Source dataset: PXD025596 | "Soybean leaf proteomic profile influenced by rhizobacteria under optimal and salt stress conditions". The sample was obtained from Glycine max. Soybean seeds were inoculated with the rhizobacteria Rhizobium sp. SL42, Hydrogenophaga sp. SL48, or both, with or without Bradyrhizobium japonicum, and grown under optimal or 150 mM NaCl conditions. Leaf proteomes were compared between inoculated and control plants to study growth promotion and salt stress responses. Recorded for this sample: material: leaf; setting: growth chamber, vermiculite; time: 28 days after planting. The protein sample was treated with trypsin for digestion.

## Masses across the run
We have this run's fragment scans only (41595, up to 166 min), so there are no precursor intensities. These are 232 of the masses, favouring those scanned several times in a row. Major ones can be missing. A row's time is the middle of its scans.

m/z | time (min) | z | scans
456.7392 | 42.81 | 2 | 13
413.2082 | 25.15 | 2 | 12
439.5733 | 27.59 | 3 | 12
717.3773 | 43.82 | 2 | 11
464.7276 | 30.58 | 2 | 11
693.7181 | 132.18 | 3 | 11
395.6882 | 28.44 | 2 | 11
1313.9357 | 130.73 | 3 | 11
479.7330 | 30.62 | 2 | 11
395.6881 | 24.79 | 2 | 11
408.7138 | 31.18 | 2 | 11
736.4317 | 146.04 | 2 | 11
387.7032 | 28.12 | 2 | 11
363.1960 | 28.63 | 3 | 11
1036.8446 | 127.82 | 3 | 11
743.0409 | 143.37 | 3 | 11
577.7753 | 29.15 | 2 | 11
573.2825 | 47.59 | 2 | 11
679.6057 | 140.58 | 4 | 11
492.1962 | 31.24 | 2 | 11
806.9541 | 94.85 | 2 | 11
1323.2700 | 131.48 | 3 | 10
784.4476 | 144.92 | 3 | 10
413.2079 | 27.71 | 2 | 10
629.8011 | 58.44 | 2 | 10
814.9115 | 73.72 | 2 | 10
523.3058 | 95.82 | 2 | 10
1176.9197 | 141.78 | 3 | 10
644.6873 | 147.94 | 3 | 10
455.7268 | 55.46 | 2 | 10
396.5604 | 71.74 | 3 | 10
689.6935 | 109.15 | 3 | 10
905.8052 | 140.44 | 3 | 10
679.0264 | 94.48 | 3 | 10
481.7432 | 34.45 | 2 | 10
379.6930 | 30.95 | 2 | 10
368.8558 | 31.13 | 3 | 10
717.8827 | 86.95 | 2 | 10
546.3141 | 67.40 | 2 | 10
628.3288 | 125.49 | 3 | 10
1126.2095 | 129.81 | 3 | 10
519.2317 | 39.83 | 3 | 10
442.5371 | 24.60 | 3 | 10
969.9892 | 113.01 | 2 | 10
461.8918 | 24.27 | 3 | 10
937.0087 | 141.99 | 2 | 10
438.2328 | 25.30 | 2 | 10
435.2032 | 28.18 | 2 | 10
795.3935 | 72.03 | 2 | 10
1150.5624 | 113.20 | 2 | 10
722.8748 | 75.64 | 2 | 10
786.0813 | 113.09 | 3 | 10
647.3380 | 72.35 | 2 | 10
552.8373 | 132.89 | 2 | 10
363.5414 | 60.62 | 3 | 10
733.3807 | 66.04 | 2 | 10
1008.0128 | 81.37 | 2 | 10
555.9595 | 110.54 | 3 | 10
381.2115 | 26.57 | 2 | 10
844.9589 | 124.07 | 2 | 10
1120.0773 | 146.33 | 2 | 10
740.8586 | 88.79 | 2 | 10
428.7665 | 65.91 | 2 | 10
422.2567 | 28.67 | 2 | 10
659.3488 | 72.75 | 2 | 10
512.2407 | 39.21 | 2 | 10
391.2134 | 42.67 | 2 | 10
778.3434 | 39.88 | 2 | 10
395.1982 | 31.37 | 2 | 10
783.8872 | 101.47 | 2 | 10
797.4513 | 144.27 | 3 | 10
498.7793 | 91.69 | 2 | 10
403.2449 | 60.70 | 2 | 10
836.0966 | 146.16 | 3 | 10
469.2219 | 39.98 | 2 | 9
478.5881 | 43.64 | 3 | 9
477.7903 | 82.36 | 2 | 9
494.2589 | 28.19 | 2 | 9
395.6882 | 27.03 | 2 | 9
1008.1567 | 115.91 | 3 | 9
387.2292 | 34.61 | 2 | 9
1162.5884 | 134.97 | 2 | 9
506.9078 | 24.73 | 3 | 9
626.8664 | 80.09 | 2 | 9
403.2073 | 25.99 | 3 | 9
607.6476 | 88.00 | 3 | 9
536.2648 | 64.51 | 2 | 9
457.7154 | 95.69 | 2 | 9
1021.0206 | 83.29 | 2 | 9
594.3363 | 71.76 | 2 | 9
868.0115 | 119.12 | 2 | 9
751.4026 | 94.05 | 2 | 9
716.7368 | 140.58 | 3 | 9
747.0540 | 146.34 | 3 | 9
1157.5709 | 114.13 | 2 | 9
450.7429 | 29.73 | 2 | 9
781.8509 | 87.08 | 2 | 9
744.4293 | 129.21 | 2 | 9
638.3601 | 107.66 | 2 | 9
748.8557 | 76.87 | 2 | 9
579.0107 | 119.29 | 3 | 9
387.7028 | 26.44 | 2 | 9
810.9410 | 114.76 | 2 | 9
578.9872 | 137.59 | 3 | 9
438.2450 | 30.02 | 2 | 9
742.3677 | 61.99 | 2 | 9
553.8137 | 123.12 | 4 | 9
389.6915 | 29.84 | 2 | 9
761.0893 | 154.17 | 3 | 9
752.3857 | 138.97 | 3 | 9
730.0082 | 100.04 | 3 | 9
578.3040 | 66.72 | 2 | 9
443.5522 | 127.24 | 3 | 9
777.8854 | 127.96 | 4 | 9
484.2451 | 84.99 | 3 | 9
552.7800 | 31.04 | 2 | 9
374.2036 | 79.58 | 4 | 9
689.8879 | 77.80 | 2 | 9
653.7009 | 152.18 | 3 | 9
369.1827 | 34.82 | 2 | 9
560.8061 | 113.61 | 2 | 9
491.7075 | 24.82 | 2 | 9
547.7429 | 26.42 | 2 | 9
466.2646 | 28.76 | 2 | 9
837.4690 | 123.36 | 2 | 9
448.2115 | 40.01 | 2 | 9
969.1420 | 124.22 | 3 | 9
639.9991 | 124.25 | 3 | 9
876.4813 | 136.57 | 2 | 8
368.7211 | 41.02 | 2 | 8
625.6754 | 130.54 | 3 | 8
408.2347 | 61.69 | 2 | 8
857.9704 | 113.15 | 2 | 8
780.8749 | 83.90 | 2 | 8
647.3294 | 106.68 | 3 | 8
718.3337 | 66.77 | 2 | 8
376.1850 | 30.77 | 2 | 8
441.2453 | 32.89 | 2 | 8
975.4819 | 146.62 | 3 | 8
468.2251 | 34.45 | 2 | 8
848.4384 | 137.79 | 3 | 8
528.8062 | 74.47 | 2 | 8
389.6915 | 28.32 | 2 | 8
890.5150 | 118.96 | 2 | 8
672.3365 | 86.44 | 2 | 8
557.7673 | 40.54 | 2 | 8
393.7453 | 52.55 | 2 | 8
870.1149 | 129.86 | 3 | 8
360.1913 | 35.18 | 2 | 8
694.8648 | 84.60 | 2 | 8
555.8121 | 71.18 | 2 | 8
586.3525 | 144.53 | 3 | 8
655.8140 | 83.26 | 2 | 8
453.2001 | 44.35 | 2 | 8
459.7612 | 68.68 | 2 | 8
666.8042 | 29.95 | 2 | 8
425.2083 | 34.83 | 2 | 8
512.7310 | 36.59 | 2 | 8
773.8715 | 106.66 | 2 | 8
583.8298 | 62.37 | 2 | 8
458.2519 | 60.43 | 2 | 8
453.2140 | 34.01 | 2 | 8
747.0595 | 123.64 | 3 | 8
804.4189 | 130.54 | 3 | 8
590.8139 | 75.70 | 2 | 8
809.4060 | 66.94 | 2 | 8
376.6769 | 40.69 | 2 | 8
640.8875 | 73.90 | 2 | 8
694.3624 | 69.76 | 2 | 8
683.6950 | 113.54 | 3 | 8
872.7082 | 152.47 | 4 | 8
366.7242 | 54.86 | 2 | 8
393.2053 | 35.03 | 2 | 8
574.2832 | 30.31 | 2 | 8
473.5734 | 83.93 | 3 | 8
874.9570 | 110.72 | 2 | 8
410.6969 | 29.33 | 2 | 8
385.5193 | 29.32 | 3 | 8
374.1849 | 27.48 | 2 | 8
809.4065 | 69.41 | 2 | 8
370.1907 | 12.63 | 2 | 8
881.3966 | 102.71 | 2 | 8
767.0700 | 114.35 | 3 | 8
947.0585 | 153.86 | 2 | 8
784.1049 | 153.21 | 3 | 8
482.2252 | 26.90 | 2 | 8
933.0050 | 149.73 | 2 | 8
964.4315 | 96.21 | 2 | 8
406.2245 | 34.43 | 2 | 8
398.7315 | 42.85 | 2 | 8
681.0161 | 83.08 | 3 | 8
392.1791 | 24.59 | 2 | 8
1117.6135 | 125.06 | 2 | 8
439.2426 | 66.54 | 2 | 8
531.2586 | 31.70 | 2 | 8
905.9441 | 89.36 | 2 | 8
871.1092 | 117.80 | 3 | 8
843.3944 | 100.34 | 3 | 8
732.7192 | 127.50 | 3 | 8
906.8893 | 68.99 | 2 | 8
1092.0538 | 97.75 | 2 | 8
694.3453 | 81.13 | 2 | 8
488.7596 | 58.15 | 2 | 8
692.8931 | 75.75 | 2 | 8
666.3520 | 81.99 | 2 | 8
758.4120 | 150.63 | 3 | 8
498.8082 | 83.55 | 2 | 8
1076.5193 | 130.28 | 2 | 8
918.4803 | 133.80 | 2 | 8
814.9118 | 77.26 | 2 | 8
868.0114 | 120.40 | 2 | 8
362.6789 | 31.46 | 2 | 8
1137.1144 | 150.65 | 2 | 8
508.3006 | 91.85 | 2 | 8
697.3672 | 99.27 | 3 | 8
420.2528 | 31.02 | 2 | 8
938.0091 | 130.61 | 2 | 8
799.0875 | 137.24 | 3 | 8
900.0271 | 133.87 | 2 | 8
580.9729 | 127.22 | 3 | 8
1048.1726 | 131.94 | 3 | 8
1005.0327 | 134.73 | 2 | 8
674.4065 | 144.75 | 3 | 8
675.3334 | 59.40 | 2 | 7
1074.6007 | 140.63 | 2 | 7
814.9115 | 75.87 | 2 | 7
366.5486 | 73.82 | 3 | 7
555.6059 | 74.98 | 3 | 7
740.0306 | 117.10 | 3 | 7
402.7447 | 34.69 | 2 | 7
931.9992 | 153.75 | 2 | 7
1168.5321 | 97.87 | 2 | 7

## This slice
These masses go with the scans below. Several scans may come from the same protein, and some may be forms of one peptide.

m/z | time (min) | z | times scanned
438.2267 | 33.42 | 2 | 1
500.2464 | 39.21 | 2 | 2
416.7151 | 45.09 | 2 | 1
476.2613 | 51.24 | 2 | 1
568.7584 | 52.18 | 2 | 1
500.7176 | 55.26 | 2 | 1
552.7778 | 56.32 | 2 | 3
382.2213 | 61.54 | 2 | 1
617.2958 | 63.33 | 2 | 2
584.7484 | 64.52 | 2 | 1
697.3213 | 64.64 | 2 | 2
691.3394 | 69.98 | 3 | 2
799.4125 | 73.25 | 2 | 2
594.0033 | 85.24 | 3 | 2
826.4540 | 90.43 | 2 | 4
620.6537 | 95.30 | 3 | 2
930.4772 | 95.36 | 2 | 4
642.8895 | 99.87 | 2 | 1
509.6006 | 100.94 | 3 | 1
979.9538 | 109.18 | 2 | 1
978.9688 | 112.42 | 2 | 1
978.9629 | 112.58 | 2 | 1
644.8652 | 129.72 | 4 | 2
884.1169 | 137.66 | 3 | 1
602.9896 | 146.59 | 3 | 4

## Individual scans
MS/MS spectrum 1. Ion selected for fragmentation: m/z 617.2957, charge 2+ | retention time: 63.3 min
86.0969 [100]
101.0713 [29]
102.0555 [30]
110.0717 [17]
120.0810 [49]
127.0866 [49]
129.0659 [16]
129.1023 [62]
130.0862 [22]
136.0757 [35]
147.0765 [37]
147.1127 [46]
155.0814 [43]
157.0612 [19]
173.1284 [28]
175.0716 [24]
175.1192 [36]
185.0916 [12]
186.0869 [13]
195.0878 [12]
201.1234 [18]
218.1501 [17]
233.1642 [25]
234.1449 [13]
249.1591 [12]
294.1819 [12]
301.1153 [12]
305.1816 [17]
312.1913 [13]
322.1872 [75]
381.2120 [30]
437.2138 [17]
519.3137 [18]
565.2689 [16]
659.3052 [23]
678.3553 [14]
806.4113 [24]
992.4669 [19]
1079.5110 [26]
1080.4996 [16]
Putative peptide: GPSGEQIQDFR [0.99]
Peak assignments: 86.0969 [imm. L/I], 101.0713 [imm. Q], 102.0555 [imm. E], 120.0810 [imm. F], 127.0866 [a2], 155.0814 [b2], 175.1192 [y1], 185.0916 [PS internal], 322.1872 [y2], 437.2138 [y3], 565.2689 [y4], 678.3553 [y5], 806.4113 [y6], 1079.5110 [y9]

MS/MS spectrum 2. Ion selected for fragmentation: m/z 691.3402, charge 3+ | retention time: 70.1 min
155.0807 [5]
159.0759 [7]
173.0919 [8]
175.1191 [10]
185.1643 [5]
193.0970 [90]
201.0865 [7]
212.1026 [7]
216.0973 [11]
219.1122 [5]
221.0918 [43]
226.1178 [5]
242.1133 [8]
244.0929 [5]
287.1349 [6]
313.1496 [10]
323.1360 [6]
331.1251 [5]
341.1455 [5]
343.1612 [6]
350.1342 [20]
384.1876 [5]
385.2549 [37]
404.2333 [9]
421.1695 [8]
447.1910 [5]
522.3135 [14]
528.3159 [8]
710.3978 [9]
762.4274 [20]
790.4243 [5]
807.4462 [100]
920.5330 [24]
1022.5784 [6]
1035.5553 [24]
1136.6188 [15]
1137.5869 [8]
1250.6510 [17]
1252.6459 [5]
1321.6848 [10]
Putative peptide: GYEAASATANTDLPSTHPIR [0.99]
Peak assignments: 155.0807 [AT-H2O internal], 159.0759 [AS internal], 173.0919 [AT internal], 175.1191 [y1], 193.0970 [a2], 201.0865 [EA internal], 216.0973 [NT internal], 221.0918 [b2], 287.1349 [TAN internal], 331.1251 [NTD internal], 350.1342 [b3], 385.2549 [y3], 421.1695 [b4], 522.3135 [y4], 710.3978 [y6], 790.4243 [y7-NH3], 807.4462 [y7], 920.5330 [y8], 1035.5553 [y9], 1250.6510 [y11], 1321.6848 [y12]

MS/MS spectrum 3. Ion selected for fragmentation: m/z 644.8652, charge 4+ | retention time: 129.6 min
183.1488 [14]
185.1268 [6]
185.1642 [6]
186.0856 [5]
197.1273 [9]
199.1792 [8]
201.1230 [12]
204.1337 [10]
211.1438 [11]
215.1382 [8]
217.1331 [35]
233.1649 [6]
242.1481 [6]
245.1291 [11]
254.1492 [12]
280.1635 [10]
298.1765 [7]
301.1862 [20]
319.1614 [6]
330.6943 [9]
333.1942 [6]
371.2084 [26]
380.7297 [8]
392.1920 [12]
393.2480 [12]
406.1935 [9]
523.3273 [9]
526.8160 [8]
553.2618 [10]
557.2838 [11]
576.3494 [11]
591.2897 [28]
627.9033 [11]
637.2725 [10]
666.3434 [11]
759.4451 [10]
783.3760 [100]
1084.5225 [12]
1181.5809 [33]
Putative peptide: VPGVGLVHLPLSLLPGPFPESHWK [0.90]
Peak assignments: 183.1488 [LP-CO internal], 197.1273 [b2], 201.1230 [LS internal], 211.1438 [LP internal], 217.1331 [PF-CO internal], 245.1291 [PF internal], 254.1492 [b3], 280.1635 [PLS-H2O internal], 298.1765 [PLS internal], 333.1942 [y2], 392.1920 [y6^2], 523.3273 [b6], 557.2838 [y4], 576.3494 [b12-H2O^2], 591.2897 [y10^2], 637.2725 [PESHW internal], 759.4451 [b8], 783.3760 [y6], 1084.5225 [y9], 1181.5809 [y10]

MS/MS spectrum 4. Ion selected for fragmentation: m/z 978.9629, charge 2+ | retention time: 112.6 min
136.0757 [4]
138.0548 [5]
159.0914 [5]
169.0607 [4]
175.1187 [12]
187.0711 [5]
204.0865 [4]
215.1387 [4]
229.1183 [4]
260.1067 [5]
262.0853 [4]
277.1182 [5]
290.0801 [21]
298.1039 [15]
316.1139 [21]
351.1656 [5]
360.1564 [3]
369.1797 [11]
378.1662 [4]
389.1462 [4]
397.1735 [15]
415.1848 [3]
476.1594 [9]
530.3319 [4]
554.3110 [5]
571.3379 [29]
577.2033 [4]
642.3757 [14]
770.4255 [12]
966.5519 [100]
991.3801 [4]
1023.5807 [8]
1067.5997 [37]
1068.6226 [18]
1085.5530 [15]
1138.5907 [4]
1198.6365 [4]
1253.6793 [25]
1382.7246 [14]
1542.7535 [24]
Putative peptide: EGEVC[+57.0215]EWTPVQAPWLR [0.99]
Peak assignments: 159.0914 [imm. W], 169.0607 [b2-H2O], 175.1187 [y1], 187.0711 [b2], 229.1183 [EV internal], 260.1067 [VC[+57.0215] internal], 262.0853 [C[+57.0215]E-CO internal], 290.0801 [C[+57.0215]E internal], 298.1039 [b3-H2O], 316.1139 [b3], 389.1462 [EVC[+57.0215] internal], 397.1735 [b4-H2O], 415.1848 [b4], 476.1594 [C[+57.0215]EW internal], 554.3110 [y4-NH3], 571.3379 [y4], 577.2033 [C[+57.0215]EWT internal], 642.3757 [y5], 770.4255 [y6], 966.5519 [y8], 991.3801 [b8], 1067.5997 [y9], 1253.6793 [y10], 1382.7246 [y11], 1542.7535 [y12]

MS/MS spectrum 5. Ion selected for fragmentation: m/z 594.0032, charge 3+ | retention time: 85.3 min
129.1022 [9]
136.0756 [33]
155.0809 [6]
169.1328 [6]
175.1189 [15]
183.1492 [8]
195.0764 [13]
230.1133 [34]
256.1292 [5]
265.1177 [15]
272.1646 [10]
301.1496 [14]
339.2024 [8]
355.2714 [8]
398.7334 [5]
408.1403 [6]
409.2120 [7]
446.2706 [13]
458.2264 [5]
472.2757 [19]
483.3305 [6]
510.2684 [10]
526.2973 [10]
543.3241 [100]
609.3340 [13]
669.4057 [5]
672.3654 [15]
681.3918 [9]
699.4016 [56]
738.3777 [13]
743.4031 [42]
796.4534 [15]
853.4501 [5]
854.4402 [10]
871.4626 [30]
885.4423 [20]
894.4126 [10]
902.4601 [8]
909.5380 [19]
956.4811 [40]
Putative peptide: KLIGATDPLQAEPGTIR [0.99]
Peak assignments: 155.0809 [PG internal], 169.1328 [b3-H2O^2], 175.1189 [y1], 256.1292 [PGT internal], 272.1646 [y5^2], 339.2024 [PLQ internal], 355.2714 [b3], 398.7334 [b8^2], 446.2706 [y4], 483.3305 [b5], 526.2973 [y5-NH3], 543.3241 [y5], 672.3654 [y6], 681.3918 [b7-H2O], 699.4016 [b7], 743.4031 [y7], 796.4534 [b8], 853.4501 [y8-H2O], 854.4402 [y8-NH3], 871.4626 [y8], 909.5380 [b9]
Apparently also in the isolation window: TQAFEVTFSR, charge 2, m/z 593.30; its peaks: 230.1133 [b2], 301.1496 [b3], 510.2684 [y4], 609.3340 [y5], 738.3777 [y6], 885.4423 [y7], 956.4811 [y8]

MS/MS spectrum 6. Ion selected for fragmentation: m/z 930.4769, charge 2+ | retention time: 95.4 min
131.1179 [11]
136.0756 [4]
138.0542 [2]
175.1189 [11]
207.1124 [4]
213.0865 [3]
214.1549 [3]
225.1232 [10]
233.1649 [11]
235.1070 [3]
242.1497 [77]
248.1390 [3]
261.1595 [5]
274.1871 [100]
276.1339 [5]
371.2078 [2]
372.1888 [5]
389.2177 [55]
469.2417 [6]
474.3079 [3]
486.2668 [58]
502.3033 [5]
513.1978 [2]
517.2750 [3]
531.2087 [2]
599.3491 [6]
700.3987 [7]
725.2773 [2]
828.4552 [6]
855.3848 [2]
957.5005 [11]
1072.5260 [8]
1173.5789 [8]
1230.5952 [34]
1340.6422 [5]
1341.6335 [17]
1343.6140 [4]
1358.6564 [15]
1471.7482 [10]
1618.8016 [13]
Putative peptide: IQFIQGTDEQTIPDVR [0.99]
Peak assignments: 175.1189 [y1], 213.0865 [PD internal], 214.1549 [a2], 225.1232 [b2-NH3], 233.1649 [FI-CO internal], 242.1497 [b2], 248.1390 [QF-CO internal], 261.1595 [FI internal], 274.1871 [y2], 276.1339 [QF internal], 371.2078 [b3-H2O], 372.1888 [b3-NH3], 389.2177 [b3], 469.2417 [y4-NH3], 474.3079 [a4], 486.2668 [y4], 502.3033 [b4], 517.2750 [QFIQ internal], 599.3491 [y5], 700.3987 [y6], 828.4552 [y7], 957.5005 [y8], 1072.5260 [y9], 1173.5789 [y10], 1230.5952 [y11], 1340.6422 [y12-H2O], 1341.6335 [y12-NH3], 1358.6564 [y12], 1471.7482 [b13], 1618.8016 [y14]

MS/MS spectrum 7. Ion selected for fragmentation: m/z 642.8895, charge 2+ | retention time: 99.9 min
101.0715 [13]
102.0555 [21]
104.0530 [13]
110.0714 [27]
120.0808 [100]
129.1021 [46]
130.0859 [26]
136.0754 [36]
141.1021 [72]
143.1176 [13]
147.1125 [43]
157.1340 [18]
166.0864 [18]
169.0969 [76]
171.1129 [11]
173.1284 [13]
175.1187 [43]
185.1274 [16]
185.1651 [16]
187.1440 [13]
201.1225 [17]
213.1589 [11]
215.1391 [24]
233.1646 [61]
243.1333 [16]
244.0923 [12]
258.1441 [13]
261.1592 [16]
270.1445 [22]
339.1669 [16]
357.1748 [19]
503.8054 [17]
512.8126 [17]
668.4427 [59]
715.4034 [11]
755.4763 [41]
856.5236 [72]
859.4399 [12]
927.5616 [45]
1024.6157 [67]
Putative peptide: IFPATSPAILVR [0.99]
Peak assignments: 120.0808 [imm. F], 141.1021 [PA-CO internal], 157.1340 [AI-CO internal], 169.0969 [PA internal], 175.1187 [y1], 185.1274 [AI internal], 185.1651 [LV-CO internal], 213.1589 [LV internal], 233.1646 [a2], 261.1592 [b2], 270.1445 [PAT internal], 357.1748 [PATS internal], 503.8054 [y10-H2O^2], 512.8126 [y10^2], 668.4427 [y6], 755.4763 [y7], 856.5236 [y8], 927.5616 [y9], 1024.6157 [y10]

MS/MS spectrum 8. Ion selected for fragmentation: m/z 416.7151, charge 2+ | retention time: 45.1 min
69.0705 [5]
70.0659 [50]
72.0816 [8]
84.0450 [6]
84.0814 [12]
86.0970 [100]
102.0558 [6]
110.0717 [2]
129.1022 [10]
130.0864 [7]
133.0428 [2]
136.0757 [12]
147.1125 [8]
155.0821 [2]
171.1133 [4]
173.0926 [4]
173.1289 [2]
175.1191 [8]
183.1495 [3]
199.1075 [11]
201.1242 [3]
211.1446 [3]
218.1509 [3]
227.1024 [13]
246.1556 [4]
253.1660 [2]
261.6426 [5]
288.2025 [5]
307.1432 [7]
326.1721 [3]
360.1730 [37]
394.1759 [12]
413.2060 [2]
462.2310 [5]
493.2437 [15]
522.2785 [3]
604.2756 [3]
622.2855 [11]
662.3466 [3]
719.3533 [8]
Putative peptide: LPDSIC[+57.0215]K [0.45] / IPDSLC[+57.0215]K [0.45]
I/L variants: identical fragment masses.
Peak assignments (best match): 70.0659 [imm. P], 84.0814 [imm. K-NH3], 86.0970 [imm. L/I], 129.1022 [y1-H2O], 130.0864 [y1-NH3], 133.0428 [imm. C(cam)], 147.1125 [y1], 173.1289 [SI-CO internal], 183.1495 [a2], 201.1242 [SI internal], 211.1446 [b2], 307.1432 [y2], 326.1721 [b3], 360.1730 [y6^2], 413.2060 [b4], 604.2756 [y5-H2O], 622.2855 [y5]

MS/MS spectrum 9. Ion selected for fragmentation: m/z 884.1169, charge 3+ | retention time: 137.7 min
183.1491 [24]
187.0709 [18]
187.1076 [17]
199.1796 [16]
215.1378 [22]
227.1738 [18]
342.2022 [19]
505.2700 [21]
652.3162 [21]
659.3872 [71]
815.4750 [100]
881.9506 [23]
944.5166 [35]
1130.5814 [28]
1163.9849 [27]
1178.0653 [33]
Putative peptide: LIDYITSGPVVC[+57.0215]MAWEGVGVVASAR [0.90]
Peak assignments: 187.0709 [EG internal], 199.1796 [a2], 215.1378 [IT internal], 227.1738 [b2], 342.2022 [b3], 505.2700 [b4], 659.3872 [y7], 815.4750 [y9], 944.5166 [y10], 1130.5814 [y11]

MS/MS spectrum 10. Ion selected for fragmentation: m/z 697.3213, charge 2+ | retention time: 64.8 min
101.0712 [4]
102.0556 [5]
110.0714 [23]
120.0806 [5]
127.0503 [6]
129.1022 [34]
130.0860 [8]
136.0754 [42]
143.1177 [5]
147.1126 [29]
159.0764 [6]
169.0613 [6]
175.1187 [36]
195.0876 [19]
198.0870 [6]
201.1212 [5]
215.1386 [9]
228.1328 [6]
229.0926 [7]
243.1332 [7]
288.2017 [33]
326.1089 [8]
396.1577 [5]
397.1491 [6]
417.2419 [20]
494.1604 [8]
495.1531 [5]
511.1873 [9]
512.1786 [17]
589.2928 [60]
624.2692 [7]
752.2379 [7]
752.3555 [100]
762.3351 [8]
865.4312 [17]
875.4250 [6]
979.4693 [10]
Putative peptide: EGGGNNIYGDELR [0.99]
Peak assignments: 102.0556 [a1], 136.0754 [imm. Y], 159.0764 [a2], 169.0613 [b2-H2O], 175.1187 [y1], 215.1386 [EL-CO internal], 228.1328 [NI internal], 229.0926 [NN internal], 243.1332 [EL internal], 288.2017 [y2], 397.1491 [b5-H2O], 417.2419 [y3], 511.1873 [b6-H2O], 512.1786 [b6-NH3], 589.2928 [y5], 624.2692 [b7-H2O], 752.3555 [y6], 865.4312 [y7], 979.4693 [y8]

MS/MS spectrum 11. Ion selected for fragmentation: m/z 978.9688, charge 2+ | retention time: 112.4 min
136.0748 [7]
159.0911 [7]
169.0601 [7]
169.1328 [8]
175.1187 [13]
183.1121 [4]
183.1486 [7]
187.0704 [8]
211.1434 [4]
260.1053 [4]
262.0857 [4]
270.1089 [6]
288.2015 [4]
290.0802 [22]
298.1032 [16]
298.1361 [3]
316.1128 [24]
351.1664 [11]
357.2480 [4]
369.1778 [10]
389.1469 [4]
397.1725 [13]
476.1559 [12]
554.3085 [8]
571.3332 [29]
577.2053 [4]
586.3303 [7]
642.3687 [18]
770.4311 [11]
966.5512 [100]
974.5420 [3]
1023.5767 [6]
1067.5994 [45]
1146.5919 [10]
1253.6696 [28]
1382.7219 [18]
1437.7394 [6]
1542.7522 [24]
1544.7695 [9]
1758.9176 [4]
Same precursor as scan 4 and at about the same time. Shared peaks include that scan's y4, y5, y6, y8, y9, y10, y11 and y12.
Putative peptide: EGEVC[+57.0215]EWTPVQAPWLR [0.99]
Peak assignments: 159.0911 [imm. W], 169.0601 [b2-H2O], 175.1187 [y1], 187.0704 [b2], 260.1053 [VC[+57.0215] internal], 262.0857 [C[+57.0215]E-CO internal], 288.2015 [y2], 290.0802 [C[+57.0215]E internal], 298.1032 [b3-H2O], 316.1128 [b3], 389.1469 [EVC[+57.0215] internal], 397.1725 [b4-H2O], 476.1559 [C[+57.0215]EW internal], 554.3085 [y4-NH3], 571.3332 [y4], 577.2053 [C[+57.0215]EWT internal], 642.3687 [y5], 770.4311 [y6], 966.5512 [y8], 1067.5994 [y9], 1253.6696 [y10], 1382.7219 [y11], 1542.7522 [y12]

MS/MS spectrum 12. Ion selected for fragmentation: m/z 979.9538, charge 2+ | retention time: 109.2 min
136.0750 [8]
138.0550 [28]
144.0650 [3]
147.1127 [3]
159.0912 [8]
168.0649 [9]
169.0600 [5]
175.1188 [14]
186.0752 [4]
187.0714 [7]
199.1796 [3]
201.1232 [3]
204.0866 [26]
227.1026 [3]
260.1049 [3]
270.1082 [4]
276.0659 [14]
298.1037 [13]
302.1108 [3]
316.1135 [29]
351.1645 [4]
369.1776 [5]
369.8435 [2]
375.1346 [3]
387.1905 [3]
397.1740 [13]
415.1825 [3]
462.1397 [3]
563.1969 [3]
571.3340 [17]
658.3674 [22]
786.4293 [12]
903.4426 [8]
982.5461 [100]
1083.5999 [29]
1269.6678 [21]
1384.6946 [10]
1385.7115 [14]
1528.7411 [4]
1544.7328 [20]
Putative peptide: EGEVC[+57.0215]DWTPVQSPWLR [0.99]
Peak assignments: 159.0912 [imm. W], 169.0600 [b2-H2O], 175.1188 [y1], 187.0714 [b2], 260.1049 [VC[+57.0215] internal], 276.0659 [C[+57.0215]D internal], 298.1037 [b3-H2O], 302.1108 [DW internal], 316.1135 [b3], 375.1346 [VC[+57.0215]D internal], 387.1905 [a4], 397.1740 [b4-H2O], 415.1825 [b4], 571.3340 [y4], 658.3674 [y5], 786.4293 [y6], 982.5461 [y8], 1083.5999 [y9], 1269.6678 [y10], 1384.6946 [y11], 1544.7328 [y12]

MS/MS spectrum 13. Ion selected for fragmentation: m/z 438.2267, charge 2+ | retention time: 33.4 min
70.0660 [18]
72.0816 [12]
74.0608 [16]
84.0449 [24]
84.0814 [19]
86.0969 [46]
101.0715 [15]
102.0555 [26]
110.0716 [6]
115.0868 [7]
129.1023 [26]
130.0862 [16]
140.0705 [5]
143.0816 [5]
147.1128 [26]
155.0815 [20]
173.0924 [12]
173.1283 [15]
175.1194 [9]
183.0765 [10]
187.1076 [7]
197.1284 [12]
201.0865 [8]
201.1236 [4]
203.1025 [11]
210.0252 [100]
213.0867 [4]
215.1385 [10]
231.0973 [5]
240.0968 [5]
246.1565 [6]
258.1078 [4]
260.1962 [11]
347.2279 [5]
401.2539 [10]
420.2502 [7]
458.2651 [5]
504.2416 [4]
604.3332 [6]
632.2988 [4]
Putative peptide: EAAEQSLK [0.99]
Peak assignments: 84.0449 [imm. E-H2O], 84.0814 [imm. K-NH3], 86.0969 [imm. L/I], 101.0715 [imm. Q], 102.0555 [a1], 129.1023 [y1-H2O], 130.0862 [y1-NH3], 147.1128 [y1], 173.0924 [a2], 183.0765 [b2-H2O], 201.0865 [b2], 260.1962 [y2], 347.2279 [y3], 604.3332 [y5]

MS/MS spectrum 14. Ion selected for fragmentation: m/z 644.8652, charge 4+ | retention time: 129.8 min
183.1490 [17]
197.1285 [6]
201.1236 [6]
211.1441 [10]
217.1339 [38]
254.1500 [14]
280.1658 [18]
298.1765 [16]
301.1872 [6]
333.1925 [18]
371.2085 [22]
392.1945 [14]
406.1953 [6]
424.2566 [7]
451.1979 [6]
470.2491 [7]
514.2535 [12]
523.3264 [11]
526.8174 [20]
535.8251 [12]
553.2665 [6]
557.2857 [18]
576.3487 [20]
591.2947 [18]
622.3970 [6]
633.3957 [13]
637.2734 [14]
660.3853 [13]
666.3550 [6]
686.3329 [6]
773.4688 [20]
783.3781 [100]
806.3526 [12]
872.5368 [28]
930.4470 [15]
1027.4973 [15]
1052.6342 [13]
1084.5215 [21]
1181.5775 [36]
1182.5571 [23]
The same precursor as scan 3 and at about the same time. Shared peaks include scan 3's b6, y2, y4, y6, y6^2, y9, y10 and y10^2.
Putative peptide: VPGVGLVHLPLSLLPGPFPESHWK [0.99]
Peak assignments: 183.1490 [LP-CO internal], 197.1285 [b2], 201.1236 [LS internal], 211.1441 [LP internal], 254.1500 [b3], 280.1658 [PLS-H2O internal], 298.1765 [PLS internal], 333.1925 [y2], 392.1945 [y6^2], 424.2566 [PGVGL internal], 470.2491 [y3], 514.2535 [y8^2], 523.3264 [b6], 557.2857 [y4], 576.3487 [b12-H2O^2], 591.2947 [y10^2], 622.3970 [b7], 637.2734 [PESHW internal], 686.3329 [y5], 783.3781 [y6], 872.5368 [b9], 930.4470 [y7], 1027.4973 [y8], 1084.5215 [y9], 1181.5775 [y10]

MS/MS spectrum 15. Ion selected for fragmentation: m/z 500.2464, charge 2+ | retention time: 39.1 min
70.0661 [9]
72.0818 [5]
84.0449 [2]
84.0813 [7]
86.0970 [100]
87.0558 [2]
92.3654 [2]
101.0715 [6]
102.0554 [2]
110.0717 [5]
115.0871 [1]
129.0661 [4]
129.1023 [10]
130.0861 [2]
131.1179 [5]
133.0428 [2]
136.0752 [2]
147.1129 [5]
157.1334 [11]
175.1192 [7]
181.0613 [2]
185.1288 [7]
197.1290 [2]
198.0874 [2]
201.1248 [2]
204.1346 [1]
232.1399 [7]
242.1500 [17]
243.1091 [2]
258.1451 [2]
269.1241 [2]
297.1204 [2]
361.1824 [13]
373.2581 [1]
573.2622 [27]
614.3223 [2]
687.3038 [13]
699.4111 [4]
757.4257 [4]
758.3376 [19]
Putative peptide: GAIANPDEGR [0.99]
Peak assignments: 70.0661 [imm. P], 84.0449 [imm. E-H2O], 86.0970 [imm. L/I], 87.0558 [imm. N], 101.0715 [a2], 102.0554 [imm. E], 129.0661 [b2], 157.1334 [AI-CO internal], 175.1192 [y1], 185.1288 [AI internal], 232.1399 [y2], 242.1500 [b3], 361.1824 [y3], 573.2622 [y5], 687.3038 [y6], 758.3376 [y7]

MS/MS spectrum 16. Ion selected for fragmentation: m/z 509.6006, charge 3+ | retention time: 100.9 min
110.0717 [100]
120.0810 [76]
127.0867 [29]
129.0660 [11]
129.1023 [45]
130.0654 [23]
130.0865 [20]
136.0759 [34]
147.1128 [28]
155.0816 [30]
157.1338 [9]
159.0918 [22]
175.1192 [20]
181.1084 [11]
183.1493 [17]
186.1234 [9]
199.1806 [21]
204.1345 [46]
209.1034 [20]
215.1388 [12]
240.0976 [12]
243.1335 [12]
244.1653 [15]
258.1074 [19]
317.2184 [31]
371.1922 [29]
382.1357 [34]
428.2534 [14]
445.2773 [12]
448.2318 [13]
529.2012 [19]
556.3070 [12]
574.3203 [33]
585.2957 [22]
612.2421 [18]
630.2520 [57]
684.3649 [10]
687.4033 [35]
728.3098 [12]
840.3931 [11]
Putative peptide: DEHFTPLLEQIGK [0.99]
Peak assignments: 110.0717 [imm. H], 120.0810 [imm. F], 129.1023 [y1-H2O], 130.0865 [y1-NH3], 147.1128 [y1], 186.1234 [y2-H2O], 204.1345 [y2], 215.1388 [LE-CO internal], 240.0976 [EQ-H2O internal], 243.1335 [LE internal], 258.1074 [EQ internal], 317.2184 [y3], 371.1922 [LEQ internal], 382.1357 [b3], 428.2534 [y4-NH3], 445.2773 [y4], 529.2012 [b4], 556.3070 [y5-H2O], 574.3203 [y5], 612.2421 [b5-H2O], 630.2520 [b5], 687.4033 [y6], 840.3931 [b7]

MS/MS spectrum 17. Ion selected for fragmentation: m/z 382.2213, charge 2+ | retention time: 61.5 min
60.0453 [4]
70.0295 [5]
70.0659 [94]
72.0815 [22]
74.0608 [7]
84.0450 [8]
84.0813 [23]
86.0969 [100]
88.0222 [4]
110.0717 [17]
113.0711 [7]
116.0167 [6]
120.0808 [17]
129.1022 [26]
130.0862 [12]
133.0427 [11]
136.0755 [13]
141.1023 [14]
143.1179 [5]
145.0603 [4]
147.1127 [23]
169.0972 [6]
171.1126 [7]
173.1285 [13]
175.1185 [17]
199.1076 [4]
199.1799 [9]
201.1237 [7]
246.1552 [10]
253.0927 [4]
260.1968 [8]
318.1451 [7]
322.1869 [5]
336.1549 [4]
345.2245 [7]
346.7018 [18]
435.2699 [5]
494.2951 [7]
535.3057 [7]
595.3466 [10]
Putative peptide: APTSFLK [0.99]
Peak assignments: 60.0453 [imm. S], 70.0659 [imm. P], 74.0608 [imm. T], 84.0813 [imm. K-NH3], 86.0969 [imm. L/I], 120.0808 [imm. F], 129.1022 [y1-H2O], 130.0862 [y1-NH3], 141.1023 [a2], 147.1127 [y1], 169.0972 [b2], 171.1126 [PT-CO internal], 199.1076 [PT internal], 260.1968 [y2], 318.1451 [TSF-H2O internal], 336.1549 [TSF internal], 346.7018 [y6^2], 494.2951 [y4], 595.3466 [y5]

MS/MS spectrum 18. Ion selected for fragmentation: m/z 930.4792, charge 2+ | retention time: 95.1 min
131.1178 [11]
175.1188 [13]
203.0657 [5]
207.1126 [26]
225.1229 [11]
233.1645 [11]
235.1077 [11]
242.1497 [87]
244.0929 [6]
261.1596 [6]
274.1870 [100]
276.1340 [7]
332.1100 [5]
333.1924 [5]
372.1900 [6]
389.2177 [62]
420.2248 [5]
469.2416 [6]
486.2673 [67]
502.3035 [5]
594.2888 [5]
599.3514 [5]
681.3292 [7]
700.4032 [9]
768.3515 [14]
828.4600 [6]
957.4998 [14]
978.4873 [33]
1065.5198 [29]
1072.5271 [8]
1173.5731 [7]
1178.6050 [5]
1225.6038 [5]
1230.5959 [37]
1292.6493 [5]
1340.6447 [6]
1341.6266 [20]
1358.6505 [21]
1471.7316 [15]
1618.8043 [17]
The same precursor as scan 6 and at about the same time. Recurring here: scan 6's y6, y7, y8, y9, y10, y11, y12 and y14.
Putative peptide: IQFIQGTDEQTIPDVR [0.99]
Peak assignments: 175.1188 [y1], 225.1229 [b2-NH3], 233.1645 [FI-CO internal], 242.1497 [b2], 261.1596 [FI internal], 274.1870 [y2], 276.1340 [QF internal], 372.1900 [b3-NH3], 389.2177 [b3], 469.2416 [y4-NH3], 486.2673 [y4], 502.3035 [b4], 599.3514 [y5], 700.4032 [y6], 828.4600 [y7], 957.4998 [y8], 1072.5271 [y9], 1173.5731 [y10], 1230.5959 [y11], 1340.6447 [y12-H2O], 1341.6266 [y12-NH3], 1358.6505 [y12], 1471.7316 [b13], 1618.8043 [y14]

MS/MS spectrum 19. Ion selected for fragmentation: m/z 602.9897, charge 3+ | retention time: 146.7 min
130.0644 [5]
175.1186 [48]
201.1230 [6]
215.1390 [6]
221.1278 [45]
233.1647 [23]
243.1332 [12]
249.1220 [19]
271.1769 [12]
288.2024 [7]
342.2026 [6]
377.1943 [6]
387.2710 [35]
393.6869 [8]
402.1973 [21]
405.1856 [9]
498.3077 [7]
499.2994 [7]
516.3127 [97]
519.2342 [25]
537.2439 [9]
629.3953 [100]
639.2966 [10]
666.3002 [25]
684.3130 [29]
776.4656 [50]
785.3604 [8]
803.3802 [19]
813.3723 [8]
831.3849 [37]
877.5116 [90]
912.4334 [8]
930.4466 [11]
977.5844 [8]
Putative peptide: EGVHNFFVTFIEVLR [0.99]
Peak assignments: 175.1186 [y1], 201.1230 [VT internal], 215.1390 [IE-CO internal], 221.1278 [TF-CO internal], 243.1332 [IE internal], 249.1220 [TF internal], 271.1769 [y2-NH3], 288.2024 [y2], 342.2026 [IEV internal], 387.2710 [y3], 405.1856 [b4-H2O], 498.3077 [y4-H2O], 516.3127 [y4], 519.2342 [b5-H2O], 537.2439 [b5], 629.3953 [y5], 666.3002 [b6-H2O], 684.3130 [b6], 776.4656 [y6], 803.3802 [a7], 813.3723 [b7-H2O], 831.3849 [b7], 877.5116 [y7], 912.4334 [b8-H2O], 930.4466 [b8]

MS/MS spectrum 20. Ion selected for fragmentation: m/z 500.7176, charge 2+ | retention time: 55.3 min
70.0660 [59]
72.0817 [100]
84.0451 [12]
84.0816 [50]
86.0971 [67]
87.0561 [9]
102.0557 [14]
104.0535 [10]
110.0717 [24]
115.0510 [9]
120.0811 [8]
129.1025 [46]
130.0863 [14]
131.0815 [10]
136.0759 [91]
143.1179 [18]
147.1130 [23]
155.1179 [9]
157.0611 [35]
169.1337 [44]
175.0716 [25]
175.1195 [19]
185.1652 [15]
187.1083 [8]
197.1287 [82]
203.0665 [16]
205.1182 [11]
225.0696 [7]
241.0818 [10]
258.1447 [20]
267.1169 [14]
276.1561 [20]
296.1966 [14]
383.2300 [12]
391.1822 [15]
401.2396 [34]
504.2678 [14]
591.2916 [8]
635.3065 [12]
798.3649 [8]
Putative peptide: SDYMIDEK [0.70] / SDYMLDEK [0.30]
I/L variants: identical fragment masses.
Peak assignments (best match): 84.0451 [imm. E-H2O], 84.0816 [imm. K-NH3], 86.0971 [imm. L/I], 102.0557 [imm. E], 104.0535 [imm. M], 129.1025 [y1-H2O], 130.0863 [y1-NH3], 136.0759 [imm. Y], 147.1130 [y1], 175.0716 [a2], 203.0665 [b2], 258.1447 [y2-H2O], 276.1561 [y2], 391.1822 [y3], 504.2678 [y4], 635.3065 [y5], 798.3649 [y6]

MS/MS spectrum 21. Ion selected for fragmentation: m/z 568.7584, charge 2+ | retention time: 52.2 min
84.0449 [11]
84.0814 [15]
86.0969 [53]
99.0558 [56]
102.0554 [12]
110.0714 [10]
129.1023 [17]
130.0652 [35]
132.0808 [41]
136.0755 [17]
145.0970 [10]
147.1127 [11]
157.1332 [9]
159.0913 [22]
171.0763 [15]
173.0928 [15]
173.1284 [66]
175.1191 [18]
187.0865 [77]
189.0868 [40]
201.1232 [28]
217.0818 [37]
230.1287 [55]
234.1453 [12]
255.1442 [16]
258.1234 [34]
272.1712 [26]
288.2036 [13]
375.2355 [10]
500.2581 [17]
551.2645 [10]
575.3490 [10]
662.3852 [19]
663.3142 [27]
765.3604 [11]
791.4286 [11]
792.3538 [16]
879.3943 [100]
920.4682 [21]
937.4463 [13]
Putative peptide: AWSEYNNPR [0.99]
Peak assignments: 84.0449 [imm. E-H2O], 102.0554 [imm. E], 136.0755 [imm. Y], 159.0913 [imm. W], 175.1191 [y1], 230.1287 [a2], 255.1442 [y2-NH3], 258.1234 [b2], 272.1712 [y2], 500.2581 [y4], 663.3142 [y5], 792.3538 [y6], 879.3943 [y7]

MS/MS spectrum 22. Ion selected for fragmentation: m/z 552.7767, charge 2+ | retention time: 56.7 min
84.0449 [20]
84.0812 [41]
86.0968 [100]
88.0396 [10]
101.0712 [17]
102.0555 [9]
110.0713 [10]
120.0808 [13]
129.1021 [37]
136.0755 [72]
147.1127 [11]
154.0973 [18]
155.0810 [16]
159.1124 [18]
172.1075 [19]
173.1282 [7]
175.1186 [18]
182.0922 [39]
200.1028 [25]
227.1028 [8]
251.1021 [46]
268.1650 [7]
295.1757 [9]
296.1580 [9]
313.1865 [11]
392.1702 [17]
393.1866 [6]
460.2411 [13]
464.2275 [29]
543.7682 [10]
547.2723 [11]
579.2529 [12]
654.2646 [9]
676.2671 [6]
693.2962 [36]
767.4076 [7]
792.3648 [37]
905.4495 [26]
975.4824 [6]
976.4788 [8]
Putative peptide: QAIVNDAMSR [0.99]
Peak assignments: 84.0449 [imm. Q-NH3], 86.0968 [imm. L/I], 88.0396 [imm. D], 101.0712 [a1], 172.1075 [a2], 175.1186 [y1], 182.0922 [b2-H2O], 200.1028 [b2], 295.1757 [b3-H2O], 296.1580 [b3-NH3], 313.1865 [b3], 393.1866 [y3], 464.2275 [y4], 543.7682 [parent-H2O^2], 579.2529 [y5], 676.2671 [y6-NH3], 693.2962 [y6], 792.3648 [y7], 905.4495 [y8], 976.4788 [y9]

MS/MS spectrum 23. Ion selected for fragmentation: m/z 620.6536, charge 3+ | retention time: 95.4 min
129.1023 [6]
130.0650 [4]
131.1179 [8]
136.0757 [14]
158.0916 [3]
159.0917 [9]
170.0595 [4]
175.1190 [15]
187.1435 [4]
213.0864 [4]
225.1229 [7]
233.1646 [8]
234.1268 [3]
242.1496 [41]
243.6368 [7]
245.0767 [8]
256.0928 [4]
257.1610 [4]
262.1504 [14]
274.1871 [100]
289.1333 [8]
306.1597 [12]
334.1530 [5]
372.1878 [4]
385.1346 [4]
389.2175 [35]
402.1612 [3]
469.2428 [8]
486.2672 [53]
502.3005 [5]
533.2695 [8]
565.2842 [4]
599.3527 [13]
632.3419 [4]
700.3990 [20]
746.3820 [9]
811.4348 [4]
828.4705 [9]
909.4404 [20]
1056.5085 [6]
The same neutral mass as scan 6, at another charge and at about the same time. Recurring here: that scan's b2, b3, b4, y1, y2, y4, y5 and y6.
Putative peptide: IQFIQGTDEQTIPDVR [0.99]
Peak assignments: 158.0916 [y1-NH3], 175.1190 [y1], 213.0864 [PD internal], 225.1229 [b2-NH3], 242.1496 [b2], 243.6368 [y4^2], 245.0767 [DE internal], 257.1610 [y2-NH3], 274.1871 [y2], 372.1878 [b3-NH3], 389.2175 [b3], 402.1612 [QGTD internal], 469.2428 [y4-NH3], 486.2672 [y4], 502.3005 [b4], 599.3527 [y5], 700.3990 [y6], 811.4348 [y7-NH3]

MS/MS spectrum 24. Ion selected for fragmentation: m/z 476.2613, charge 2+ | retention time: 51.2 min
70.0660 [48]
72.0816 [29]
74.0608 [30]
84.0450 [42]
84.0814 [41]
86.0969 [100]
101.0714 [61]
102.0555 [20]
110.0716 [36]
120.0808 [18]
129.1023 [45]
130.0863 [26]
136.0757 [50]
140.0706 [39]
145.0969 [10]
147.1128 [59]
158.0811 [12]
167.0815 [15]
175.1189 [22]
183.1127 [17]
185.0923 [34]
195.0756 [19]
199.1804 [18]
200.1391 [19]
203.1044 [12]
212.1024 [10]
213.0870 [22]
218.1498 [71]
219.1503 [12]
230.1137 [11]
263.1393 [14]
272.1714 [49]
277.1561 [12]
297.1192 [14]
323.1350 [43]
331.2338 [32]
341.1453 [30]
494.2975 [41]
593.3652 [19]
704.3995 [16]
Putative peptide: ETQVYLAK [0.99]
Peak assignments: 72.0816 [imm. V], 74.0608 [imm. T], 84.0450 [imm. E-H2O], 84.0814 [imm. K-NH3], 86.0969 [imm. L/I], 101.0714 [imm. Q], 102.0555 [a1], 129.1023 [y1-H2O], 130.0863 [y1-NH3], 136.0757 [imm. Y], 147.1128 [y1], 200.1391 [y2-H2O], 203.1044 [a2], 212.1024 [TQ-H2O internal], 213.0870 [b2-H2O], 218.1498 [y2], 230.1137 [TQ internal], 263.1393 [VY internal], 277.1561 [YL internal], 331.2338 [y3], 341.1453 [b3-H2O], 494.2975 [y4], 593.3652 [y5], 704.3995 [y6-NH3]

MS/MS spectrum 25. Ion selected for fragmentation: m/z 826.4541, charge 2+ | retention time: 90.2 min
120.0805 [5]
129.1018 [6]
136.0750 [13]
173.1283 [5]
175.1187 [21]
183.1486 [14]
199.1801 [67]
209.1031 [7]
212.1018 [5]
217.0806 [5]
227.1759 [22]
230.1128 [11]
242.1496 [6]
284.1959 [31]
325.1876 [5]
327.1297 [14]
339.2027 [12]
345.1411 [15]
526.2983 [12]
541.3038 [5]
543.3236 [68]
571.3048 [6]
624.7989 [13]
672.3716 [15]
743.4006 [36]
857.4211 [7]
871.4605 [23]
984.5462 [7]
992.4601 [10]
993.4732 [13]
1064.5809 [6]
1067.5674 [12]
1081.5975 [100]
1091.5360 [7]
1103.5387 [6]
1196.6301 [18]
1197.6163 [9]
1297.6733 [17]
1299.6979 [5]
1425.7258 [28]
Relative to scan 5, this peptide measures about 128.09 Da lighter. Shared peaks include scan 5's y1, y5, y6, y7 and y8. Moved by the same mass: that scan's b3 to 227.1759 (b2 here), b7 to 571.3048 (b6 here).
Putative peptide: LIGATDPLQAEPGTIR [0.99]
Peak assignments: 175.1187 [y1], 199.1801 [a2], 212.1018 [GAT-H2O internal], 217.0806 [TD internal], 227.1759 [b2], 230.1128 [GAT internal], 242.1496 [LQ internal], 284.1959 [b3], 339.2027 [PLQ internal], 345.1411 [GATD internal], 526.2983 [y5-NH3], 541.3038 [y10^2], 543.3236 [y5], 571.3048 [b6], 672.3716 [y6], 743.4006 [y7], 871.4605 [y8], 984.5462 [y9], 1064.5809 [y10-NH3], 1081.5975 [y10], 1196.6301 [y11], 1297.6733 [y12], 1425.7258 [y14]

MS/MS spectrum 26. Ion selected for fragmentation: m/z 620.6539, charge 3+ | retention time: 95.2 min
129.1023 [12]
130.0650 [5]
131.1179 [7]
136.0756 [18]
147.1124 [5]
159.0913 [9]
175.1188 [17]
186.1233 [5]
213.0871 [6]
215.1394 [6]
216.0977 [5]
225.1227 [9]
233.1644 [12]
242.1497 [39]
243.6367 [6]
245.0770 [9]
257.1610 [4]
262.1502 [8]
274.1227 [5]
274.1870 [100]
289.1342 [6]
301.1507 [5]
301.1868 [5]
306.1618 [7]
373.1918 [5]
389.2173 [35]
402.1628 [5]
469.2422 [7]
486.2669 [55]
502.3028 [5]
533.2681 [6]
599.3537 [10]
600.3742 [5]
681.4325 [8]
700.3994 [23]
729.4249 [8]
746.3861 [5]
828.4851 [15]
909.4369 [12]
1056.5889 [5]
Same neutral mass as scan 6, in a different charge state and at about the same time. Shared peaks include scan 6's b2, b3, b4, y1, y2, y4, y5 and y6.
Putative peptide: IQFIQGTDEQTIPDVR [0.99]
Peak assignments: 175.1188 [y1], 213.0871 [PD internal], 215.1394 [TI internal], 225.1227 [b2-NH3], 242.1497 [b2], 243.6367 [y4^2], 245.0770 [DE internal], 257.1610 [y2-NH3], 274.1870 [y2], 389.2173 [b3], 402.1628 [QGTD internal], 469.2422 [y4-NH3], 486.2669 [y4], 502.3028 [b4], 599.3537 [y5], 700.3994 [y6]

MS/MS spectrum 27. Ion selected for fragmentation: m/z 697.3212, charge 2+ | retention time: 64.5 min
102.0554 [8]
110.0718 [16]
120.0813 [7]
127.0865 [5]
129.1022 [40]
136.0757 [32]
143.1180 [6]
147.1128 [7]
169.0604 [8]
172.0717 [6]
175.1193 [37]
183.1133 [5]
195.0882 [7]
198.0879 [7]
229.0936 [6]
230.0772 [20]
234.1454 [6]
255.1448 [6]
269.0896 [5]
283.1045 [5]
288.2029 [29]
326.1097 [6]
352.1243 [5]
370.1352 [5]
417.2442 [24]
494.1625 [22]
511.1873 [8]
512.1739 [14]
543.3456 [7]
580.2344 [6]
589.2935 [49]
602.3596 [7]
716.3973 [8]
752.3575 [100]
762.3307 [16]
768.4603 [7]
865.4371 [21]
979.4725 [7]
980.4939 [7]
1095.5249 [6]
The same precursor as scan 10 and at about the same time. Recurring here: that scan's y1, y2, y3, y5, y6, y7 and y8.
Putative peptide: EGGGNNIYGDELR [0.99]
Peak assignments: 102.0554 [a1], 136.0757 [imm. Y], 169.0604 [b2-H2O], 172.0717 [GN internal], 175.1193 [y1], 229.0936 [NN internal], 283.1045 [b4-H2O], 288.2029 [y2], 417.2442 [y3], 511.1873 [b6-H2O], 512.1739 [b6-NH3], 589.2935 [y5], 752.3575 [y6], 865.4371 [y7], 979.4725 [y8]

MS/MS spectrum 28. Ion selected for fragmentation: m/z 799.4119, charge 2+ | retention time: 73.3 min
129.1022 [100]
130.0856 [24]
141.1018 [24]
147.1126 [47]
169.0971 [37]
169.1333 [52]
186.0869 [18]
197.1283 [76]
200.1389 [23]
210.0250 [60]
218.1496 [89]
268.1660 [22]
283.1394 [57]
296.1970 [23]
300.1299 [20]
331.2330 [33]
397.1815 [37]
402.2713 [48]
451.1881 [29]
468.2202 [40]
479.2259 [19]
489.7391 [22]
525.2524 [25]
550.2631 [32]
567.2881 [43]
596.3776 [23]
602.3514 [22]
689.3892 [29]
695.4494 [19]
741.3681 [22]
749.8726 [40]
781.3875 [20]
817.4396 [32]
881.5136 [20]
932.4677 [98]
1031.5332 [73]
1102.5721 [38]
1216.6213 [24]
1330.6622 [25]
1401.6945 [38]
Putative peptide: VPANNAVDQSAEALAK [0.99]
Peak assignments: 129.1022 [y1-H2O], 130.0856 [y1-NH3], 141.1018 [PA-CO internal], 147.1126 [y1], 169.0971 [PA internal], 169.1333 [a2], 186.0869 [AN internal], 197.1283 [b2], 200.1389 [y2-H2O], 218.1496 [y2], 268.1660 [b3], 283.1394 [PAN internal], 300.1299 [ANN internal], 331.2330 [y3], 397.1815 [PANN internal], 402.2713 [y4], 468.2202 [PANNA internal], 479.2259 [b5-NH3], 550.2631 [b6-NH3], 567.2881 [b6], 602.3514 [y6], 689.3892 [y7], 741.3681 [y15-NH3^2], 749.8726 [y15^2], 781.3875 [b8], 817.4396 [y8], 932.4677 [y9], 1031.5332 [y10], 1102.5721 [y11], 1216.6213 [y12], 1330.6622 [y13], 1401.6945 [y14]

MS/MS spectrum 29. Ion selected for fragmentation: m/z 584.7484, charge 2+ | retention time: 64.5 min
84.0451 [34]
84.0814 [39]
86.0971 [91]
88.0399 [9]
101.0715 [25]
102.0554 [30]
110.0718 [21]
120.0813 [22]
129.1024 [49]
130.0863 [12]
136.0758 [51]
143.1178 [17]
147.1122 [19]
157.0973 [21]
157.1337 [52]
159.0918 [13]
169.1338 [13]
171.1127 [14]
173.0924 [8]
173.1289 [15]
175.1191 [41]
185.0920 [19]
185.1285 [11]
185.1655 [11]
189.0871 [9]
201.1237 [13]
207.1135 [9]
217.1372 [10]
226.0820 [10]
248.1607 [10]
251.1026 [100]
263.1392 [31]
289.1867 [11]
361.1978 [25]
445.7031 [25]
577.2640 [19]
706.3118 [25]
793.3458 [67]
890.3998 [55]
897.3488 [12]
Putative peptide: DYPSESEWR [0.99]
Peak assignments: 84.0451 [imm. E-H2O], 88.0399 [a1], 102.0554 [imm. E], 136.0758 [imm. Y], 157.0973 [PS-CO internal], 159.0918 [imm. W], 175.1191 [y1], 185.0920 [PS internal], 251.1026 [a2], 361.1978 [y2], 445.7031 [y7^2], 706.3118 [y5], 793.3458 [y6], 890.3998 [y7]

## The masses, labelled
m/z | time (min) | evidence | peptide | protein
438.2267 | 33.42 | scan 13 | EAAEQSLK | SGF14e
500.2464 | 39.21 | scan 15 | GAIANPDEGR | Glucose-6-phosphate isomerase (I1JGY5)
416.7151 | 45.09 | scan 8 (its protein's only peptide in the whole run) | LPDSIC[+57.0215]K (I or L uncertain) | Leucine-rich repeat-containing N-terminal plant-type domain-containing protein (A0A0R0KFK9) (rests on one peptide)
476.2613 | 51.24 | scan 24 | ETQVYLAK | SGF14e
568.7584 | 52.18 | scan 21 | AWSEYNNPR | Glutathione synthetase (I1NC18)
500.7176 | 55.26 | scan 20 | SDYMIDEK (I or L uncertain) | Glutathione synthetase (I1NC18)
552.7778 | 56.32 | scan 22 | QAIVNDAMSR | GOLD domain-containing protein (I1JJT2)
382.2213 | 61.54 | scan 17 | APTSFLK | Glucose-6-phosphate isomerase (I1JGY5)
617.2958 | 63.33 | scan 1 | GPSGEQIQDFR | GOLD domain-containing protein (I1JJT2)
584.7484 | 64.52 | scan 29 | DYPSESEWR | Glutathione synthetase (I1NC18)
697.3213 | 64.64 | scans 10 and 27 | EGGGNNIYGDELR | Glutathione synthetase (I1NC18)
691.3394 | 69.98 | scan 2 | GYEAASATANTDLPSTHPIR | SGF14e
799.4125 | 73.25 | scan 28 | VPANNAVDQSAEALAK | Glutathione synthetase (I1NC18)
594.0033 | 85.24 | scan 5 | KLIGATDPLQAEPGTIR | Nucleoside diphosphate kinase (C6T1V4)
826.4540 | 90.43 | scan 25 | LIGATDPLQAEPGTIR | Nucleoside diphosphate kinase (C6T1V4)
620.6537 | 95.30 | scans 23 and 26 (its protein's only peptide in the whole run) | IQFIQGTDEQTIPDVR | Photosystem II reaction center Psb28 protein (C6SZM2) (rests on one peptide)
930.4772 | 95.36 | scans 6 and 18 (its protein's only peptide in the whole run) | IQFIQGTDEQTIPDVR | Photosystem II reaction center Psb28 protein (C6SZM2) (rests on one peptide)
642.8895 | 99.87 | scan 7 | IFPATSPAILVR | Glutathione synthetase (I1NC18)
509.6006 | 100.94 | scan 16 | DEHFTPLLEQIGK | GOLD domain-containing protein (I1JJT2)
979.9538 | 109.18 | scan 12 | EGEVC[+57.0215]DWTPVQSPWLR | a variant or close relative of Nucleoside diphosphate kinase (C6T1V4)
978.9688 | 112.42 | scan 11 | EGEVC[+57.0215]EWTPVQAPWLR | Nucleoside diphosphate kinase (C6T1V4)
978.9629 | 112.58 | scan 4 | EGEVC[+57.0215]EWTPVQAPWLR | Nucleoside diphosphate kinase (C6T1V4)
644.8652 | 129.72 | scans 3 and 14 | VPGVGLVHLPLSLLPGPFPESHWK | Glutathione synthetase (I1NC18)
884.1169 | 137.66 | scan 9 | LIDYITSGPVVC[+57.0215]MAWEGVGVVASAR | Nucleoside diphosphate kinase (C6T1V4)
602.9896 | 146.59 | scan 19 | EGVHNFFVTFIEVLR | Glucose-6-phosphate isomerase (I1JGY5)

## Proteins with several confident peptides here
- Scans 1, 16 and 22: 3 peptides of GOLD domain-containing protein (LOC100527418, I1JJT2). These scans cover residues 81-91, 140-152 and 174-183 of its 220 residues.
- Scans 2, 13 and 24: 3 peptides of SGF14e (SGF14e, E9KNA7). These scans cover residues 8-15 and 146-173 of its 259 residues.
- Scans 3, 7, 10, 14, 20, 21, 27, 28 and 29: 7 peptides of Glutathione synthetase (GLYMA_19G237700, I1NC18). These scans cover residues 116-139, 202-209, 254-278, 350-358, 440-452 and 475-486 of its 547 residues.
- Scans 4, 5, 9, 11, 12 and 25: 5 peptides of Nucleoside diphosphate kinase (C6T1V4) or of its close relatives.
- Scans 15, 17 and 19: 3 peptides of Glucose-6-phosphate isomerase (LOC100809452, I1JGY5). These scans cover residues 124-133, 146-152 and 429-443 of its 613 residues.